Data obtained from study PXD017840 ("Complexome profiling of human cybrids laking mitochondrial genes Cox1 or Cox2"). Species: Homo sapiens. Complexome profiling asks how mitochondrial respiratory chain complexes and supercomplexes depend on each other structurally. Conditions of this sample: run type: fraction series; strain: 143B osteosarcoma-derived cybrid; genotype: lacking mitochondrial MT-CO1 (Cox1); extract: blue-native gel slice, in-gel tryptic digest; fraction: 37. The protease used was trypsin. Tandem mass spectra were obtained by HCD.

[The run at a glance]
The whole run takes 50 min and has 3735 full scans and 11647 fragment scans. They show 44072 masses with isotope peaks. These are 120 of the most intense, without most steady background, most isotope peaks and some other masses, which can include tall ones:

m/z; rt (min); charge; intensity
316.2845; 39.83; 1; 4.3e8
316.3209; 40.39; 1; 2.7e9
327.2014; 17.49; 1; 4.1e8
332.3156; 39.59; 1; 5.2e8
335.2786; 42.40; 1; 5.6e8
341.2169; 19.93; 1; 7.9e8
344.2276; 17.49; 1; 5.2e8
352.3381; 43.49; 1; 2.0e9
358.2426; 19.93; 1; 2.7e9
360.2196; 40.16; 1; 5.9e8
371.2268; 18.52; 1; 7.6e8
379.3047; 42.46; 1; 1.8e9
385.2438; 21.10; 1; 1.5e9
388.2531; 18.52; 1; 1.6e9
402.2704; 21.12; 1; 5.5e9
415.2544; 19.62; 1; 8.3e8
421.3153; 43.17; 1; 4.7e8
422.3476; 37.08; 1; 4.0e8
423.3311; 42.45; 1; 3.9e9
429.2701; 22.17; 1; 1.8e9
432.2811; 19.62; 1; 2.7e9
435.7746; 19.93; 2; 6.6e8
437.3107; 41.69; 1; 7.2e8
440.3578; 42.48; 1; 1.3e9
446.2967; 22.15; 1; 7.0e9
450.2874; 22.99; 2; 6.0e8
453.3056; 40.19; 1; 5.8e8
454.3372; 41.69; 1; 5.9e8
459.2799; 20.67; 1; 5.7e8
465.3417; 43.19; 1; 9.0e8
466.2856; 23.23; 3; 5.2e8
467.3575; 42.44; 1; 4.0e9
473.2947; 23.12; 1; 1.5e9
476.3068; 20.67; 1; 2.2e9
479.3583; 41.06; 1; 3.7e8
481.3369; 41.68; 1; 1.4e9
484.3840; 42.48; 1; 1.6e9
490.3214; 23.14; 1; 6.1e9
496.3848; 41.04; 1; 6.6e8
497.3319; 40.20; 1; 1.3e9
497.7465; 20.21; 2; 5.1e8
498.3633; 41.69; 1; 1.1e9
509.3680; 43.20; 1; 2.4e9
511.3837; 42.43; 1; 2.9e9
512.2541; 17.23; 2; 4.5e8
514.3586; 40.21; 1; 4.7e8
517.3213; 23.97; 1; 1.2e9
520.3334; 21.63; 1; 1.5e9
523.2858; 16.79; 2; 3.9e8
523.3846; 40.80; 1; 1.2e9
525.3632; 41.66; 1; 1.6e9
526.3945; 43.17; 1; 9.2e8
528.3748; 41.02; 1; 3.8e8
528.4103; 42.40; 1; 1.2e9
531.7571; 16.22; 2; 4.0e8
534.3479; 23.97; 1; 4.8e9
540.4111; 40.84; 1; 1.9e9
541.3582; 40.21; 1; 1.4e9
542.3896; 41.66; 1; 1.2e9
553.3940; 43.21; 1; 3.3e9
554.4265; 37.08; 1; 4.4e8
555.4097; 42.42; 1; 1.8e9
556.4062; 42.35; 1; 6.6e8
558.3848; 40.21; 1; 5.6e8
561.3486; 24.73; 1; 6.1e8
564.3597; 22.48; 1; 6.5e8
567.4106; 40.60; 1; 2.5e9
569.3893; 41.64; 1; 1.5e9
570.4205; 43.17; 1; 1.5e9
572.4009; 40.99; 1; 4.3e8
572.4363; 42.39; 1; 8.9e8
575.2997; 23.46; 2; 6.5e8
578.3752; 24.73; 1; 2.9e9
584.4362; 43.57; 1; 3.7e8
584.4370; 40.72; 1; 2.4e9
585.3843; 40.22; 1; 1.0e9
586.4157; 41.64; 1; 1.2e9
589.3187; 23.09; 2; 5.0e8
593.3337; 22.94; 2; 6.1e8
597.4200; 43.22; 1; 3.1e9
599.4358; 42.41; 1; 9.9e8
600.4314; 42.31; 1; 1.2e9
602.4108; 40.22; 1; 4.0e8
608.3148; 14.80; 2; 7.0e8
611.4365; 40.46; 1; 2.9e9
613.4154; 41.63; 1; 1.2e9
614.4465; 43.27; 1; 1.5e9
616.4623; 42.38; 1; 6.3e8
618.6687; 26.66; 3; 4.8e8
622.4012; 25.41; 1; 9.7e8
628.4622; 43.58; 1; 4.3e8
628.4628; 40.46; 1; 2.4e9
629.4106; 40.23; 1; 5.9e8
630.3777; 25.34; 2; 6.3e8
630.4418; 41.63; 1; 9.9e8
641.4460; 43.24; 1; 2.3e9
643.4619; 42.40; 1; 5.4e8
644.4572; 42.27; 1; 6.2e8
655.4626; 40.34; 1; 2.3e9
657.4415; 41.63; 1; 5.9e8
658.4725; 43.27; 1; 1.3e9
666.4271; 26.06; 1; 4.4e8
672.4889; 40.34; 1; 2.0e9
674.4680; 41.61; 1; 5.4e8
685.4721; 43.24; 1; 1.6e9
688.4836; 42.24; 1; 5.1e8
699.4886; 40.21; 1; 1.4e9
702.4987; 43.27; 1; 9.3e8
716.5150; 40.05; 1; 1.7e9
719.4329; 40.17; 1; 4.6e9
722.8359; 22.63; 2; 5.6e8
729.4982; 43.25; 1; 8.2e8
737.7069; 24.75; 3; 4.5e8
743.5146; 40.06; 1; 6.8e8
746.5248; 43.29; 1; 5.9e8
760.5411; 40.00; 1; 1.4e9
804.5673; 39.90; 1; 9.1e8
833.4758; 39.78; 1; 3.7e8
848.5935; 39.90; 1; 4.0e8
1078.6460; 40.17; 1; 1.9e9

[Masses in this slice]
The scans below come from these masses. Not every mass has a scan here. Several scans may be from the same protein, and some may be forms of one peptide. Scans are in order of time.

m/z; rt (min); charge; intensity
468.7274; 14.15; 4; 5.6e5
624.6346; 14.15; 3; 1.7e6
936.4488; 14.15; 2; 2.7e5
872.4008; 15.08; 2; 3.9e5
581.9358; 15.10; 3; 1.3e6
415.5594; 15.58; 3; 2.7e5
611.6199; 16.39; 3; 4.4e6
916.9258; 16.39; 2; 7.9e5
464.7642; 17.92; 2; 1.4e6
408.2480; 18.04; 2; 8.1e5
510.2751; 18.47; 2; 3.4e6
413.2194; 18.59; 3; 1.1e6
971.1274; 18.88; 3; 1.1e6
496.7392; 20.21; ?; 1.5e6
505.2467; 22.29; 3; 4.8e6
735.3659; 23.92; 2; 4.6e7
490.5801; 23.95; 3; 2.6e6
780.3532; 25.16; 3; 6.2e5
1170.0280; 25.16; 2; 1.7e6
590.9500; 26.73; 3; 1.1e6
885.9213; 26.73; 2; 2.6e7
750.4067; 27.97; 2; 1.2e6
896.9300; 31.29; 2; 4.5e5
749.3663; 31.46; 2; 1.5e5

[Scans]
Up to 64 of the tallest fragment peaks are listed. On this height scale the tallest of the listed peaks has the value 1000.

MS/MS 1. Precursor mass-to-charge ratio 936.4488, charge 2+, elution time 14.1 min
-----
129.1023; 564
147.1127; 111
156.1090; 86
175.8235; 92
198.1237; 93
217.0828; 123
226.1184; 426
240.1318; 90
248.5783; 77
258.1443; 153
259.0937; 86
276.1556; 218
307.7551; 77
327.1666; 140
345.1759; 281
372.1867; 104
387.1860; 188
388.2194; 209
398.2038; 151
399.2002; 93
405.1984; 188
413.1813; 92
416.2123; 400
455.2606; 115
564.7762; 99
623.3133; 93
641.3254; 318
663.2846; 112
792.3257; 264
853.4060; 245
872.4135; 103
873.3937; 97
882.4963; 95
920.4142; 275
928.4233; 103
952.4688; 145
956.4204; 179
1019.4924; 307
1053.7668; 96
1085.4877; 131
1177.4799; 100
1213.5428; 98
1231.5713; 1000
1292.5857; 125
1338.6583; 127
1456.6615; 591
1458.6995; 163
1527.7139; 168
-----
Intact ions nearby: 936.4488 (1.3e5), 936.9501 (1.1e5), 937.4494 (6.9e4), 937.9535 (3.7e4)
Proposed peptide: KTDAPQPDVKEEEEEK
Estimated confidence: almost certain, 99%
Matched peaks: y1 (147.1127); y2 (276.1556); y3 (405.1984); y5 (663.2846); y6 (792.3257); y7 (920.4142); y8 (1019.4924); y10 (1231.5713); y12 (1456.6615); y13 (1527.7139); y15²⁺ (872.4135); b3 (345.1759); b4 (416.2123); b6 (641.3254); b8 (853.4060); b9 (952.4688); b12 (1338.6583); y1-H2O (129.1023); y2-H2O (258.1443); y3-H2O (387.1860); y10-H2O (1213.5428); b3-H2O (327.1666); b4-H2O (398.2038); b6-H2O (623.3133); a4 (388.2194); PQ-CO internal (198.1237); TD internal (217.0828); PQ internal (226.1184); EE internal (259.0937)

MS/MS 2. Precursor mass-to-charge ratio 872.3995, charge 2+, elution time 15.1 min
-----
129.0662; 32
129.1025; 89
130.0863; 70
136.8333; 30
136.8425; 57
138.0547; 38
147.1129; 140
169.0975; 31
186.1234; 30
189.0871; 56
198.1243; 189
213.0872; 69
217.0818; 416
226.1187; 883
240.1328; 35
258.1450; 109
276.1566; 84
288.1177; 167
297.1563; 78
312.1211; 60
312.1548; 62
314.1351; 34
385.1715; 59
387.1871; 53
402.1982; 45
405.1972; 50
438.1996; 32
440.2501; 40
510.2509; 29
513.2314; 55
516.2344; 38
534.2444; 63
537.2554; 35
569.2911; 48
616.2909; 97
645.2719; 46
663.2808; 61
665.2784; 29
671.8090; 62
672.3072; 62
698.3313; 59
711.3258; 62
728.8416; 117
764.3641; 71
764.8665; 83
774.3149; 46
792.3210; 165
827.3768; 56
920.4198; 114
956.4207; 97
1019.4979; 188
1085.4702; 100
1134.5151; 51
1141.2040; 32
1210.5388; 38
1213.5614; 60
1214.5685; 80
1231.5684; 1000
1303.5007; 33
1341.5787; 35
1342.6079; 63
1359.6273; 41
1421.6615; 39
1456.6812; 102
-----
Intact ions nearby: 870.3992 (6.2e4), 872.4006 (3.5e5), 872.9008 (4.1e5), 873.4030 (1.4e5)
Against scan 1, this peptide measures about 128.10 Da lighter. Recurring here: that scan's y2, y3, y5, y6, y7, y8, y10 and y12. Moved by the same mass: scan 1's b3 to 217.0818 (b2 here), b4 to 288.1177 (b3 here), b6 to 513.2314 (b5 here), b12 to 1210.5388 (b11 here).
Proposed peptide: TDAPQPDVKEEEEEK
Estimated confidence: almost certain, 99%
Matched peaks: y1 (147.1129); y2 (276.1566); y3 (405.1972); y4 (534.2444); y5 (663.2808); y6 (792.3210); y7 (920.4198); y8 (1019.4979); y8²⁺ (510.2509); y9 (1134.5151); y10 (1231.5684); y10²⁺ (616.2909); y11 (1359.6273); y12 (1456.6812); y12²⁺ (728.8416); y13²⁺ (764.3641); b2 (217.0818); b3 (288.1177); b4 (385.1715); b5 (513.2314); b11 (1210.5388); y1-H2O (129.1025); y1-NH3 (130.0863); y2-H2O (258.1450); y3-H2O (387.1871); y4-H2O (516.2344); y5-H2O (645.2719); y6-H2O (774.3149); y10-H2O (1213.5614); y11-NH3 (1342.6079); y11-NH3²⁺ (671.8090); a2 (189.0871); AP internal (169.0975); PQ-CO internal (198.1243); PD internal (213.0872); PQ internal (226.1187); APQ internal (297.1563); PDV internal (312.1548); PQPD internal (438.1996); PDVK internal (440.2501); PDVKE internal (569.2911); PDVKEE internal (698.3313); y11-NH3²⁺ 13C (672.3072); y13²⁺ 13C (764.8665); y10-H2O 13C (1214.5685)

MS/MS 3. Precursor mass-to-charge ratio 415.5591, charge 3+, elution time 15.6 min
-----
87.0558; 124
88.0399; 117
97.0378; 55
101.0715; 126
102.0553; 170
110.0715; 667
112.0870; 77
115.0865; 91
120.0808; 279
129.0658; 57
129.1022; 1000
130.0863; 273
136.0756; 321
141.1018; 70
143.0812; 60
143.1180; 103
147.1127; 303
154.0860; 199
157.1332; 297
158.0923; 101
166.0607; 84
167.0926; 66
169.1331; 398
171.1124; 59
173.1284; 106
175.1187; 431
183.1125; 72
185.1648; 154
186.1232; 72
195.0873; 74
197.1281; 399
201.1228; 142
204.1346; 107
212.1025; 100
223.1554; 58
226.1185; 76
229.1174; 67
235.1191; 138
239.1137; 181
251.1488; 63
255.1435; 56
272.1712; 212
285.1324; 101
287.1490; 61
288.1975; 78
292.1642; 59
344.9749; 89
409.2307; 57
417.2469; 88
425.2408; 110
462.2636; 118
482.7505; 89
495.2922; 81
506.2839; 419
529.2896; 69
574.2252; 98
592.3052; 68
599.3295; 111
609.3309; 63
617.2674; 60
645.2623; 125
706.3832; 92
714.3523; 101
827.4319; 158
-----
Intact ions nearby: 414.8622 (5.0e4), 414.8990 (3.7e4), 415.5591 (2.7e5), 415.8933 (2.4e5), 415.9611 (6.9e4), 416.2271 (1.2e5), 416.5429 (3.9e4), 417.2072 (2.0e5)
Proposed peptide: PVIDNPNYKGK
Estimated confidence: almost certain, 99%
Matched peaks: y1 (147.1127); y2 (204.1346); y4 (495.2922); y5 (609.3309); y6 (706.3832); b2 (197.1281); b4 (425.2408); y1-H2O (129.1022); y1-NH3 (130.0863); y2-H2O (186.1232); y5-NH3 (592.3052); a2 (169.1331); immonium N (87.0558); immonium D (88.0399); immonium Y (136.0756)

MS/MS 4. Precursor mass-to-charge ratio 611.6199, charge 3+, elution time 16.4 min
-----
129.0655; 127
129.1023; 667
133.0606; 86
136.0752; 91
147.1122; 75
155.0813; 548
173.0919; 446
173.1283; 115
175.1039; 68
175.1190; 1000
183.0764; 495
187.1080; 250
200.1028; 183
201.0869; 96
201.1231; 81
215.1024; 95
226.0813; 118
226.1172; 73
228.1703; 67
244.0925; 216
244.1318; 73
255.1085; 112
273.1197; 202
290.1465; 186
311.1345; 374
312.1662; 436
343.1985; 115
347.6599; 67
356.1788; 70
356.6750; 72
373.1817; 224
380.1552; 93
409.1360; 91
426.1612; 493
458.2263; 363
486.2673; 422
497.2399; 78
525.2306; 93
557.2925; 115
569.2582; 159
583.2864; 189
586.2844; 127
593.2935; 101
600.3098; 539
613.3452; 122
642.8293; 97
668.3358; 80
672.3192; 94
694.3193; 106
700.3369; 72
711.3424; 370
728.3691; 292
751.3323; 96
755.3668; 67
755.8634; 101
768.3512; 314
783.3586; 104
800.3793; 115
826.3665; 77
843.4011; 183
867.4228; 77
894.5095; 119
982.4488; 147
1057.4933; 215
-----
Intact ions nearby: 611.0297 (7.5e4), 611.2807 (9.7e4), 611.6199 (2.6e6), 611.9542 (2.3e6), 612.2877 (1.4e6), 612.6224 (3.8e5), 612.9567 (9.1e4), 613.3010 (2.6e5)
Proposed peptide: EAQDVKDVD[Carbamidomethyl]QNLMDR
Estimated confidence: less likely, 25%
Also possible: EAQDVKD[Carbamidomethyl]VDQNLMDR (less likely, 5%); EAQDVK[Carbamidomethyl]DVDQNLMDR (less likely, 5%)
Matched peaks (best match): y1 (175.1190); y2 (290.1465); b2 (201.0869); b9 (1057.4933); y2-NH3 (273.1197); y14-H2O²⁺ (843.4011); b2-H2O (183.0764); b3-H2O (311.1345); b4-H2O (426.1612); b5-H2O (525.2306); b7-H2O (768.3512); b8-H2O (867.4228); a2 (173.0919); DVK internal (343.1985); DVKD internal (458.2263)

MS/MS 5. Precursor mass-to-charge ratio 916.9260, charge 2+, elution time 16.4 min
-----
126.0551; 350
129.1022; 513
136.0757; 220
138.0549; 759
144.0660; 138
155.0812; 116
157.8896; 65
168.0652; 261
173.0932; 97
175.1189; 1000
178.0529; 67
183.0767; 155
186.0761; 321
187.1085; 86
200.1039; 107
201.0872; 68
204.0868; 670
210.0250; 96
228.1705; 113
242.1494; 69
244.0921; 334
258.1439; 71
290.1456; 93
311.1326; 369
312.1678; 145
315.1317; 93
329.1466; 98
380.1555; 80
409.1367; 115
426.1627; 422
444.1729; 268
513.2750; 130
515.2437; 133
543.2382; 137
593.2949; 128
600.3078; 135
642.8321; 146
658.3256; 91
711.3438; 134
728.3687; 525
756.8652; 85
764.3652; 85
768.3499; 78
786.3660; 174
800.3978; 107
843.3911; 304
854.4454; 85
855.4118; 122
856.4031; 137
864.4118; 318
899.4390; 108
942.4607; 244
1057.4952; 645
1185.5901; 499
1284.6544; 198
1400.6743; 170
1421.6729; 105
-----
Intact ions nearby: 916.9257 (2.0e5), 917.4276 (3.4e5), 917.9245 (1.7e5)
Proposed peptide: EAQDVKDVD[Carbamidomethyl]QNLMDR
Estimated confidence: about even, 50%
Also possible: EAQDVKD[Carbamidomethyl]VDQNLMDR (less likely, 10%); EAQDVK[Carbamidomethyl]DVDQNLMDR (less likely, 5%)
Matched peaks (best match): y1 (175.1189); y2 (290.1456); b2 (201.0872); b3 (329.1466); b4 (444.1729); b5 (543.2382); b7 (786.3660); y8-H2O²⁺ (515.2437); y14-H2O²⁺ (843.3911); b2-H2O (183.0767); b3-H2O (311.1326); b4-H2O (426.1627); b7-H2O (768.3499); a2 (173.0932); AQD internal (315.1317)

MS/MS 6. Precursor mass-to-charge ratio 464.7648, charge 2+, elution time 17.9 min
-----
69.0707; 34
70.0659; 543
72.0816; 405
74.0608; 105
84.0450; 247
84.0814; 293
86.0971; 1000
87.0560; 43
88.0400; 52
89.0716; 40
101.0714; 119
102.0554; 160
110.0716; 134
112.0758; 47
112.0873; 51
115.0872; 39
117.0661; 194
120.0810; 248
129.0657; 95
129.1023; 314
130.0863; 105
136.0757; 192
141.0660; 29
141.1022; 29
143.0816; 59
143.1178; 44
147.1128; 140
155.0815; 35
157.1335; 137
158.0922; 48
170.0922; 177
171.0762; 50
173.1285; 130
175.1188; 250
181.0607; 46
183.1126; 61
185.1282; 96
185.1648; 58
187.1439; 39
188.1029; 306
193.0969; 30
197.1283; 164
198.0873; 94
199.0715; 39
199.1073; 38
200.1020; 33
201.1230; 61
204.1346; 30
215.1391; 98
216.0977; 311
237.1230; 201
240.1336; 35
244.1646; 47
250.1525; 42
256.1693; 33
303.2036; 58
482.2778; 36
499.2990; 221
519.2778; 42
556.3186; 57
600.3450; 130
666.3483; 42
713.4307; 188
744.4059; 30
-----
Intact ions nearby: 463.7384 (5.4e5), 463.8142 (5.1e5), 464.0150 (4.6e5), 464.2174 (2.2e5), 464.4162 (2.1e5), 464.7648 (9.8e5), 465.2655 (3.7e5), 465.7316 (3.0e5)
Proposed peptide: [Carbamidomethyl]-SAITPGGLR
Estimated confidence: about even, 60%
Matched peaks: y1 (175.1188); y5 (499.2990); y5²⁺ (250.1525); y6 (600.3450); y7 (713.4307); b2 (216.0977); y1-NH3 (158.0922); b2-H2O (198.0873); a1 (117.0661); a2 (188.1029); PG internal (155.0815); AI-CO internal (157.1335); AI internal (185.1282); IT-CO internal (187.1439); IT-H2O internal (197.1283); TP internal (199.1073); IT internal (215.1391); immonium P (70.0659); immonium T (74.0608); immonium L/I (86.0971); immonium R-NH3 (112.0873)

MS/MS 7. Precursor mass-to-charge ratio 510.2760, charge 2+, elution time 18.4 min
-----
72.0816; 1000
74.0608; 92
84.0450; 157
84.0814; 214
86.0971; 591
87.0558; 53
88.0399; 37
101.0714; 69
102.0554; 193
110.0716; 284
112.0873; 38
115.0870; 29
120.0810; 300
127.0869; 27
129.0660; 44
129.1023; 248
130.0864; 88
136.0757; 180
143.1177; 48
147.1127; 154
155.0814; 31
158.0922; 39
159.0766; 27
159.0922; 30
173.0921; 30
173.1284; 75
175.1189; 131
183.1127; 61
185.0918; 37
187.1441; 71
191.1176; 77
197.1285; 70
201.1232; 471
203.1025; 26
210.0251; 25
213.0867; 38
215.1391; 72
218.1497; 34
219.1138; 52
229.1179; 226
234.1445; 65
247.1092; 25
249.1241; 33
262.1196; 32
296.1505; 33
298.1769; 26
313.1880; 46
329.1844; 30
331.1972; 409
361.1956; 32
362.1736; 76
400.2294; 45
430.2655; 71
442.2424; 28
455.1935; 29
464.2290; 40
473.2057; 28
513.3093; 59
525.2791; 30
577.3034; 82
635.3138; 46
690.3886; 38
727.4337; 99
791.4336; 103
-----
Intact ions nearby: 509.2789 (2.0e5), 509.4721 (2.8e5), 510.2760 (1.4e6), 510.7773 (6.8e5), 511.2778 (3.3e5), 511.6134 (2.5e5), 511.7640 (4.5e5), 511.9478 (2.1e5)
Proposed peptide: VETLM[Oxidation]VPSK
Estimated confidence: almost certain, 99%
Matched peaks: y1 (147.1127); y2 (234.1445); y3 (331.1972); y4 (430.2655); y5 (577.3034); y6 (690.3886); y7 (791.4336); b2 (229.1179); y1-H2O (129.1023); y1-NH3 (130.0864); y3-H2O (313.1880); y7-CH4SO (727.4337); a2 (201.1232); PS internal (185.0918); TL-CO internal (187.1441); VP internal (197.1285); TL internal (215.1391); M[Oxidation]V-CO internal (219.1138); M[Oxidation]V internal (247.1092); TLM[Oxidation] internal (362.1736); immonium V (72.0816); immonium T (74.0608); immonium E-H2O (84.0450); immonium K-NH3 (84.0814); immonium L/I (86.0971); immonium E (102.0554)

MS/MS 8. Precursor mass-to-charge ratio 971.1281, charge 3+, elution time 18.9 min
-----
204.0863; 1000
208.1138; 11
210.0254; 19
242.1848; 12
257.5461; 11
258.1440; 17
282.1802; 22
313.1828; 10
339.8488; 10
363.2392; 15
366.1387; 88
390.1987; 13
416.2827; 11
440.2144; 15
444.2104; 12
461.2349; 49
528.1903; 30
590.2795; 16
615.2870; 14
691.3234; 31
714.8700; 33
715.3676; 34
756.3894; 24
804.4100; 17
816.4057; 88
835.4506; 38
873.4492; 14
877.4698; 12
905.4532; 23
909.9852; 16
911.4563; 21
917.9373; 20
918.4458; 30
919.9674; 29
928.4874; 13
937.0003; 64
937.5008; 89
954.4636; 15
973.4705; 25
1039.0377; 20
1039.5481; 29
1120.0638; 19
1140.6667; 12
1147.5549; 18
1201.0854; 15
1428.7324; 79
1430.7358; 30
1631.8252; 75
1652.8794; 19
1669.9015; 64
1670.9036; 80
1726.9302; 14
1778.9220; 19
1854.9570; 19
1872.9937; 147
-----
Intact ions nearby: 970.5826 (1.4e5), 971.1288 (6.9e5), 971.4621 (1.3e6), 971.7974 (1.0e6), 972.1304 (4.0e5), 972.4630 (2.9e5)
Proposed peptide: KIPAINQTITEANEK plus an N-glycan near 1241 Da; its composition is open
Estimated confidence: highly likely, 90%
Matched peaks: y3 (390.1987); y4 (461.2349); y5 (590.2795); y6 (691.3234); y7 (804.4100); y8 (905.4532); y10 (1147.5549); y13 (1428.7324); y13²⁺ (714.8700); b2 (242.1848); y2-H2O (258.1440); y4-NH3 (444.2104); HexNAc oxonium (204.0863); HexHexNAc oxonium (366.1387); Hex2HexNAc oxonium (528.1903); Y0²⁺ (835.4506); Y1²⁺ (937.0003); Y0 (1669.9015); Y1 (1872.9937); IPA internal (282.1802); y13²⁺ 13C (715.3676); Y1²⁺ 13C (937.5008); Y0 13C (1670.9036)

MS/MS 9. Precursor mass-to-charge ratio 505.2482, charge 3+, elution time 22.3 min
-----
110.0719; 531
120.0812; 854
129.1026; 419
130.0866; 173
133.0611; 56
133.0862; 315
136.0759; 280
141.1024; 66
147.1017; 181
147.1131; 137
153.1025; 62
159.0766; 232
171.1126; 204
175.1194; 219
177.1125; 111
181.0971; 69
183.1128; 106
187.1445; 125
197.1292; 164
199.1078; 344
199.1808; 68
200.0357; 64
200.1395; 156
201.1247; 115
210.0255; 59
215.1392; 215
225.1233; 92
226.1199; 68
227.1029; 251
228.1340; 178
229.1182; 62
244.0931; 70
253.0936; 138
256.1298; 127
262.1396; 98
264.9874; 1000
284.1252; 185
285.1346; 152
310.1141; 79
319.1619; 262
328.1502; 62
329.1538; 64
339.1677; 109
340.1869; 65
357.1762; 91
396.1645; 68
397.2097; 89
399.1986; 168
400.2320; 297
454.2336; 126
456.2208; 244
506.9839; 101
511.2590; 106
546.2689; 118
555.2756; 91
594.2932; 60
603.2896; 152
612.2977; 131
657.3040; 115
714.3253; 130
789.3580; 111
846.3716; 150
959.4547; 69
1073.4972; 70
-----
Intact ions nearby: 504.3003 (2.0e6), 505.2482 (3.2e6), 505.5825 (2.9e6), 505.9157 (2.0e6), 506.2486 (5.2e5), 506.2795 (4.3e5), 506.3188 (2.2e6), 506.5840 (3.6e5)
Proposed peptide: TPELNLDQFH[Carbamidomethyl]DK
Estimated confidence: less likely, 35%
Also possible: TPELNLDQFHD[Carbamidomethyl]K (less likely, 25%); TPELNLD[Carbamidomethyl]QFHDK (less likely, 15%)
Matched peaks (best match): y1 (147.1131); y2 (262.1396); y3 (456.2208); y4 (603.2896); y6 (846.3716); y7 (959.4547); y8 (1073.4972); b2 (199.1078); b3 (328.1502); b5 (555.2756); y1-H2O (129.1026); y1-NH3 (130.0866); y5-NH3 (714.3253); y5-H2O²⁺ (357.1762); b2-H2O (181.0971); a2 (171.1126); PEL internal (340.1869); immonium H (110.0719); immonium F (120.0812)

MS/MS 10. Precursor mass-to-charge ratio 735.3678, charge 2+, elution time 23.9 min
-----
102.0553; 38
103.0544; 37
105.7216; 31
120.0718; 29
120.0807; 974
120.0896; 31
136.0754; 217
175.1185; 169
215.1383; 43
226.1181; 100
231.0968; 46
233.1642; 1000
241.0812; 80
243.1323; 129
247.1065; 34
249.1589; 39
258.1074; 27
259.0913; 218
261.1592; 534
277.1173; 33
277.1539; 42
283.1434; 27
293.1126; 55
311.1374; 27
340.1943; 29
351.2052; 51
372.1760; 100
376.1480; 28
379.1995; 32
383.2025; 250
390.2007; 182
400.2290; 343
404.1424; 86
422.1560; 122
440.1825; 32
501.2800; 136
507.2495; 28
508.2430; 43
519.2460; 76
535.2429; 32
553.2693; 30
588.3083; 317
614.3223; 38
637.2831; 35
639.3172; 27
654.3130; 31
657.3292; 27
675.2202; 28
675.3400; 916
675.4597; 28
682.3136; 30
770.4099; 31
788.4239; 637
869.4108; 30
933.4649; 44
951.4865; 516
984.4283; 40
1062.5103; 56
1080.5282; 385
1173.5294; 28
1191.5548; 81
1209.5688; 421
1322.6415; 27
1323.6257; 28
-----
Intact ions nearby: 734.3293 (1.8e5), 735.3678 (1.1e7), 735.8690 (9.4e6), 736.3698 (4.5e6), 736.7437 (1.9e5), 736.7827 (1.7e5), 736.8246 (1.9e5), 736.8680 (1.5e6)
Proposed peptide: FLEEYLSSTPQR
Estimated confidence: almost certain, 99%
Matched peaks: y1 (175.1185); y3 (400.2290); y4 (501.2800); y5 (588.3083); y6 (675.3400); y7 (788.4239); y8 (951.4865); y9 (1080.5282); y10 (1209.5688); b2 (261.1592); b3 (390.2007); b4 (519.2460); y3-NH3 (383.2025); y6-H2O (657.3292); y7-H2O (770.4099); y9-H2O (1062.5103); y10-H2O (1191.5548); a2 (233.1642); LE-CO internal (215.1383); PQ internal (226.1181); EE-CO internal (231.0968); EE-H2O internal (241.0812); LE internal (243.1323); YL-CO internal (249.1589); EE internal (259.0913); YL internal (277.1539); EY internal (293.1126); LEE internal (372.1760); EEY-H2O internal (404.1424); EEY internal (422.1560); immonium E (102.0553); immonium F (120.0807); immonium Y (136.0754)

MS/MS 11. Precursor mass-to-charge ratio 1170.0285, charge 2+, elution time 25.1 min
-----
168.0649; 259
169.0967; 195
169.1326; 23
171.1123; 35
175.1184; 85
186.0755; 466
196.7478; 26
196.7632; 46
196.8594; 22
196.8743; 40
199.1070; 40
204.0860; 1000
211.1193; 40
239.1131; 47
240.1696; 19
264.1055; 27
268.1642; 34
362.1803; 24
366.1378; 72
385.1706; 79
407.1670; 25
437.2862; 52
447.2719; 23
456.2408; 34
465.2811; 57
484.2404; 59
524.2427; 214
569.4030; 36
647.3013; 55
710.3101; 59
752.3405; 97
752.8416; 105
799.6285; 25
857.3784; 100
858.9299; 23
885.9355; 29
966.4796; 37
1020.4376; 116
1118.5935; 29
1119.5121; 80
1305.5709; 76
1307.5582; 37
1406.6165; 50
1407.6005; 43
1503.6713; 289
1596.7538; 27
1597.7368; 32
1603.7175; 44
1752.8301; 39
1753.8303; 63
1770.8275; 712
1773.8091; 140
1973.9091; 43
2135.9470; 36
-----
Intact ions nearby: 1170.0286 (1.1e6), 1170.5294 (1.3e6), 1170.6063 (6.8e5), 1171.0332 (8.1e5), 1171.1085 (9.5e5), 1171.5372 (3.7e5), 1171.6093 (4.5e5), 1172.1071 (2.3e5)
Proposed peptide: APVPTGEVYFADSFDR plus O-linked sugar of composition HexNAc2Hex1 (+568.212 Da), site not determined
Estimated confidence: highly likely, 90%
Matched peaks: y1 (175.1184); y4 (524.2427); y6 (710.3101); y7 (857.3784); y8 (1020.4376); y9 (1119.5121); y11 (1305.5709); y12 (1406.6165); y13 (1503.6713); y13²⁺ (752.3405); b2 (169.0967); b3 (268.1642); a3 (240.1696); HexNAc-2H2O oxonium (168.0649); HexNAc-H2O oxonium (186.0755); HexNAc oxonium (204.0860); HexHexNAc oxonium (366.1378); Y0 (1770.8275); Y1 (1973.9091); PT-CO internal (171.1123); PT internal (199.1070); PTGE internal (385.1706); PTGEV internal (484.2404); PTGEVY internal (647.3013); y13²⁺ 13C (752.8416)

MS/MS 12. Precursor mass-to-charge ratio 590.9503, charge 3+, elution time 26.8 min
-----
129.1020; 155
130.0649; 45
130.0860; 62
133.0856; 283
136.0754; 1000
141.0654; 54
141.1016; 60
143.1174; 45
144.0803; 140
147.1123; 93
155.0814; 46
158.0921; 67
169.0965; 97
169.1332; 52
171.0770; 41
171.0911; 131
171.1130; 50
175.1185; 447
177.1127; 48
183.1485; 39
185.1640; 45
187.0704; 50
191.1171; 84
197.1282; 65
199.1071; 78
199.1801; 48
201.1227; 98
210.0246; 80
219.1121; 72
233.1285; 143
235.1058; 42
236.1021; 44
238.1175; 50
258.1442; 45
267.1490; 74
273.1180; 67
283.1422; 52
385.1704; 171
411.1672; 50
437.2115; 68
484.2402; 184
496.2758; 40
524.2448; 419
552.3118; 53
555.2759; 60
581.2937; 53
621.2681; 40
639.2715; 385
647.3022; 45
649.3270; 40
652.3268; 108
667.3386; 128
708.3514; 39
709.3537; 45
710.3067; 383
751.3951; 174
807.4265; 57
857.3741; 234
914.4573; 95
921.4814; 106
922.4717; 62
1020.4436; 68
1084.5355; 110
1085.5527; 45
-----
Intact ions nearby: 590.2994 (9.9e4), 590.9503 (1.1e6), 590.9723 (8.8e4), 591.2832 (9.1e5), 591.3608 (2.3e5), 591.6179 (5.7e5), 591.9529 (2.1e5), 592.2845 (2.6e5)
Proposed peptide: APVPTGEVYFADSFDR
Estimated confidence: almost certain, 99%
Matched peaks: y1 (175.1185); y3 (437.2115); y3²⁺ (219.1121); y4 (524.2448); y5 (639.2715); y6 (710.3067); y7 (857.3741); y8 (1020.4436); b2 (169.0965); b7 (652.3268); b8 (751.3951); b9 (914.4573); y1-NH3 (158.0921); y2-NH3 (273.1180); a2 (141.1016); PV-CO internal (169.1332); PT-CO internal (171.1130); GE internal (187.0704); PV internal (197.1282); PT internal (199.1071); SF internal (235.1058); PTGE internal (385.1704); PTGEV internal (484.2402); PVPTGE internal (581.2937); PTGEVY internal (647.3022); immonium Y (136.0754)

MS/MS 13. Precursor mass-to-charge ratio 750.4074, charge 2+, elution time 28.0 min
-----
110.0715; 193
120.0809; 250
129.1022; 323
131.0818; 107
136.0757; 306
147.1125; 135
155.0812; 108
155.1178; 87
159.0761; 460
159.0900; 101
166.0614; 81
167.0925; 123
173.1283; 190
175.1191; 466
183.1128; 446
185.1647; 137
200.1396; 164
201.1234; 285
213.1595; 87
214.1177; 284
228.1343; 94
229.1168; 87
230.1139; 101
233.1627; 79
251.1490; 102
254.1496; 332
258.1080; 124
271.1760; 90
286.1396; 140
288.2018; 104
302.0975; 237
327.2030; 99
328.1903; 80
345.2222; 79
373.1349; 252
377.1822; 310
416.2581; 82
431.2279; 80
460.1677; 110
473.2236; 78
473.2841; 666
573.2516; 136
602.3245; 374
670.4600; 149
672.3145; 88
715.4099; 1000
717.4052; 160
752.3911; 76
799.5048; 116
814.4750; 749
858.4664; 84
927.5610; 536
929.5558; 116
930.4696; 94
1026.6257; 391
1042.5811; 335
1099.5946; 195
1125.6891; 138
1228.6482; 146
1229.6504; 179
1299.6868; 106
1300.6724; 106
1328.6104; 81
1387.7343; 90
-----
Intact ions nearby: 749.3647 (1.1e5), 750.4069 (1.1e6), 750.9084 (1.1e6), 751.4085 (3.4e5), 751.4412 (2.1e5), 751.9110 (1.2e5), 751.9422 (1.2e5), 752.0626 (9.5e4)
Proposed peptide: LSAE[Carbamidomethyl]DLVLEGAGLR
Estimated confidence: about even, 45%
Also possible: LSAED[Carbamidomethyl]LVLEGAGLR (less likely, 30%)
Matched peaks (best match): y1 (175.1191); y2 (288.2018); y3 (345.2222); y4 (416.2581); y5 (473.2841); y6 (602.3245); y7 (715.4099); y8 (814.4750); y9 (927.5610); y10 (1042.5811); y11 (1228.6482); y12 (1299.6868); b2 (201.1234); b5 (573.2516); y2-NH3 (271.1760); b2-H2O (183.1128); b3-H2O (254.1496); a2 (173.1283); SA-CO internal (131.0818); SA internal (159.0761); LV-CO internal (185.1647); LV internal (213.1595); DL internal (229.1168); AE[Carbamidomethyl]-CO internal (230.1139); AE[Carbamidomethyl] internal (258.1080); E[Carbamidomethyl]D internal (302.0975); AE[Carbamidomethyl]D internal (373.1349); SAE[Carbamidomethyl]D internal (460.1677); y11 13C (1229.6504)

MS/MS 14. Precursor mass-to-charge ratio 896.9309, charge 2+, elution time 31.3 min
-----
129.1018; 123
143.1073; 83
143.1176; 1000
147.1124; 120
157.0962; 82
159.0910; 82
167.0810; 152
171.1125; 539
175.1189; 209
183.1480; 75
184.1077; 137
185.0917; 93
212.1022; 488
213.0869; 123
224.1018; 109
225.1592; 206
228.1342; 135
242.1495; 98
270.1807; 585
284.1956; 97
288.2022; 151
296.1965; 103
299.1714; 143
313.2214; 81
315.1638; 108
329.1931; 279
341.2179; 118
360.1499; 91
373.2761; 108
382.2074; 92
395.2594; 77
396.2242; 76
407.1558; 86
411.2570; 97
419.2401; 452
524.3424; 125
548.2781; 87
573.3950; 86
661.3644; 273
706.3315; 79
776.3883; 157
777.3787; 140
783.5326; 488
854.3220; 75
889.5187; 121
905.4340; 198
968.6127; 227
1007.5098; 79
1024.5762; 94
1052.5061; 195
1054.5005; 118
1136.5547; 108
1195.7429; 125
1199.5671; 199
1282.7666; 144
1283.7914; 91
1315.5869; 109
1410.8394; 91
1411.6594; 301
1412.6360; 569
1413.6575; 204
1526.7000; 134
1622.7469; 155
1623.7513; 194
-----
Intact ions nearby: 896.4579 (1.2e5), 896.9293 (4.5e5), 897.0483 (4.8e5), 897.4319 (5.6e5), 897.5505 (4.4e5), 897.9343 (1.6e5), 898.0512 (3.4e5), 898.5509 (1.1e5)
Proposed peptide: [Carbamidomethyl]-IPNPDFFEDLEPFR
Estimated confidence: highly likely, 90%
Matched peaks: y1 (175.1189); y3 (419.2401); y4 (548.2781); y5 (661.3644); y6 (776.3883); y7 (905.4340); y8 (1052.5061); y9 (1199.5671); y11 (1411.6594); y11²⁺ (706.3315); y13 (1622.7469); b1 (171.1125); b3 (382.2074); a1 (143.1176); y13 13C (1623.7513)

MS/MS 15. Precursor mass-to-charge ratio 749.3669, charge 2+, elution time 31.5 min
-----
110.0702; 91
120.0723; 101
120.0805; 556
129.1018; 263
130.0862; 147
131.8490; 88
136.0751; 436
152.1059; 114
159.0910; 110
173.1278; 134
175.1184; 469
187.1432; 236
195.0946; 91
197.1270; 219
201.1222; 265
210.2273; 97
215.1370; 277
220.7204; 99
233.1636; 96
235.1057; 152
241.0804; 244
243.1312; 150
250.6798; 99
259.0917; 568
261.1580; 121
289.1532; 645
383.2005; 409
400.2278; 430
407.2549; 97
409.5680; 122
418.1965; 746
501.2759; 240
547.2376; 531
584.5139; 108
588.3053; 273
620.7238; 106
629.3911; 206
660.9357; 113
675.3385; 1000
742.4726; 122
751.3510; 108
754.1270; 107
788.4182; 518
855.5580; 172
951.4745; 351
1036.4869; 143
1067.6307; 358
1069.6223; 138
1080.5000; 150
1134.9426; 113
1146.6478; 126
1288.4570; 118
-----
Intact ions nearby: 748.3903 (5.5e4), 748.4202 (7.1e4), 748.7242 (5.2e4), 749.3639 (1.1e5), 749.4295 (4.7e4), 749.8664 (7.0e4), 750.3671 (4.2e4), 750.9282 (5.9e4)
Compared with scan 10, the neutral mass is about 28.00 Da heavier. Recurring here: scan 10's y1, y3, y4, y5, y6 and y7. Moved by the same mass: scan 10's b2 to 289.1532, b3 to 418.1965, b4 to 547.2376.
Proposed peptide: [Formyl]-FLEEYLSSTPQR
Estimated confidence: highly likely, 90%
Matched peaks: y1 (175.1184); y3 (400.2278); y4 (501.2759); y5 (588.3053); y6 (675.3385); y7 (788.4182); b2 (289.1532); b3 (418.1965); b4 (547.2376); y3-NH3 (383.2005); a2 (261.1580); LS-CO internal (173.1278); LS internal (201.1222); LE-CO internal (215.1370); EE-H2O internal (241.0804); LE internal (243.1312); EE internal (259.0917); immonium F (120.0805); immonium Y (136.0751)

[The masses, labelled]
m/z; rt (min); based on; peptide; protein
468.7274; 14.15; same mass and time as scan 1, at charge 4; KTDAPQPDVKEEEEEK; CANX
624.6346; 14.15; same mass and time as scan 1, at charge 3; KTDAPQPDVKEEEEEK; CANX
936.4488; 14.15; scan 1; KTDAPQPDVKEEEEEK; CANX
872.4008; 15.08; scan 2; TDAPQPDVKEEEEEK; CANX
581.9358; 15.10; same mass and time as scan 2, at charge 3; TDAPQPDVKEEEEEK; CANX
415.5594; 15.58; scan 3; PVIDNPNYKGK; CANX
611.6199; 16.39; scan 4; EAQDVKDVD[Carbamidomethyl]QNLMDR (only a guess); LAMC1, if the peptide is right
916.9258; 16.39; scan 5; EAQDVKDVD[Carbamidomethyl]QNLMDR (uncertain); LAMC1, if the peptide is right
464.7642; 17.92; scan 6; [Carbamidomethyl]-SAITPGGLR (uncertain); SHMT2, if the peptide is right
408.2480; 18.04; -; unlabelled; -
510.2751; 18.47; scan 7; VETLM[Oxidation]VPSK; KTN1
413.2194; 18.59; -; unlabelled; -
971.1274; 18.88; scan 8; KIPAINQTITEANEK with an N-glycan of about 1241 Da, composition not settled; LAMC1
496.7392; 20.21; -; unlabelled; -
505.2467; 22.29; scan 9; TPELNLDQFH[Carbamidomethyl]DK (only a guess); CANX, if the peptide is right
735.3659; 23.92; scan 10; FLEEYLSSTPQR; DAD1
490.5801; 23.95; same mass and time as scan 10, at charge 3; FLEEYLSSTPQR; DAD1
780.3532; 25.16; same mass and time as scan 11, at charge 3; APVPTGEVYFADSFDR with O-linked sugar of composition HexNAc2Hex1 (+568.212 Da) (unlocalised); CANX
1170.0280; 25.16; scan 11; APVPTGEVYFADSFDR + O-linked sugar of composition HexNAc2Hex1 (+568.212 Da) (site open); CANX
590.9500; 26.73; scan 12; APVPTGEVYFADSFDR; CANX
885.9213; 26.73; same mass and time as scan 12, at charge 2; APVPTGEVYFADSFDR; CANX
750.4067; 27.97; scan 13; LSAE[Carbamidomethyl]DLVLEGAGLR (only a guess); LAMC1, if the peptide is right
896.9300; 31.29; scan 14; [Carbamidomethyl]-IPNPDFFEDLEPFR; CANX
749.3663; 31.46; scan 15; [Formyl]-FLEEYLSSTPQR; DAD1

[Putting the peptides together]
- Scans 1, 2, 3, 11, 12 and 14: 5 peptides of Calnexin (CANX, P27824). These scans cover residues 62-77, 372-382, 402-415 and 516-531 of its 592 residues. Scan 9 may belong here too.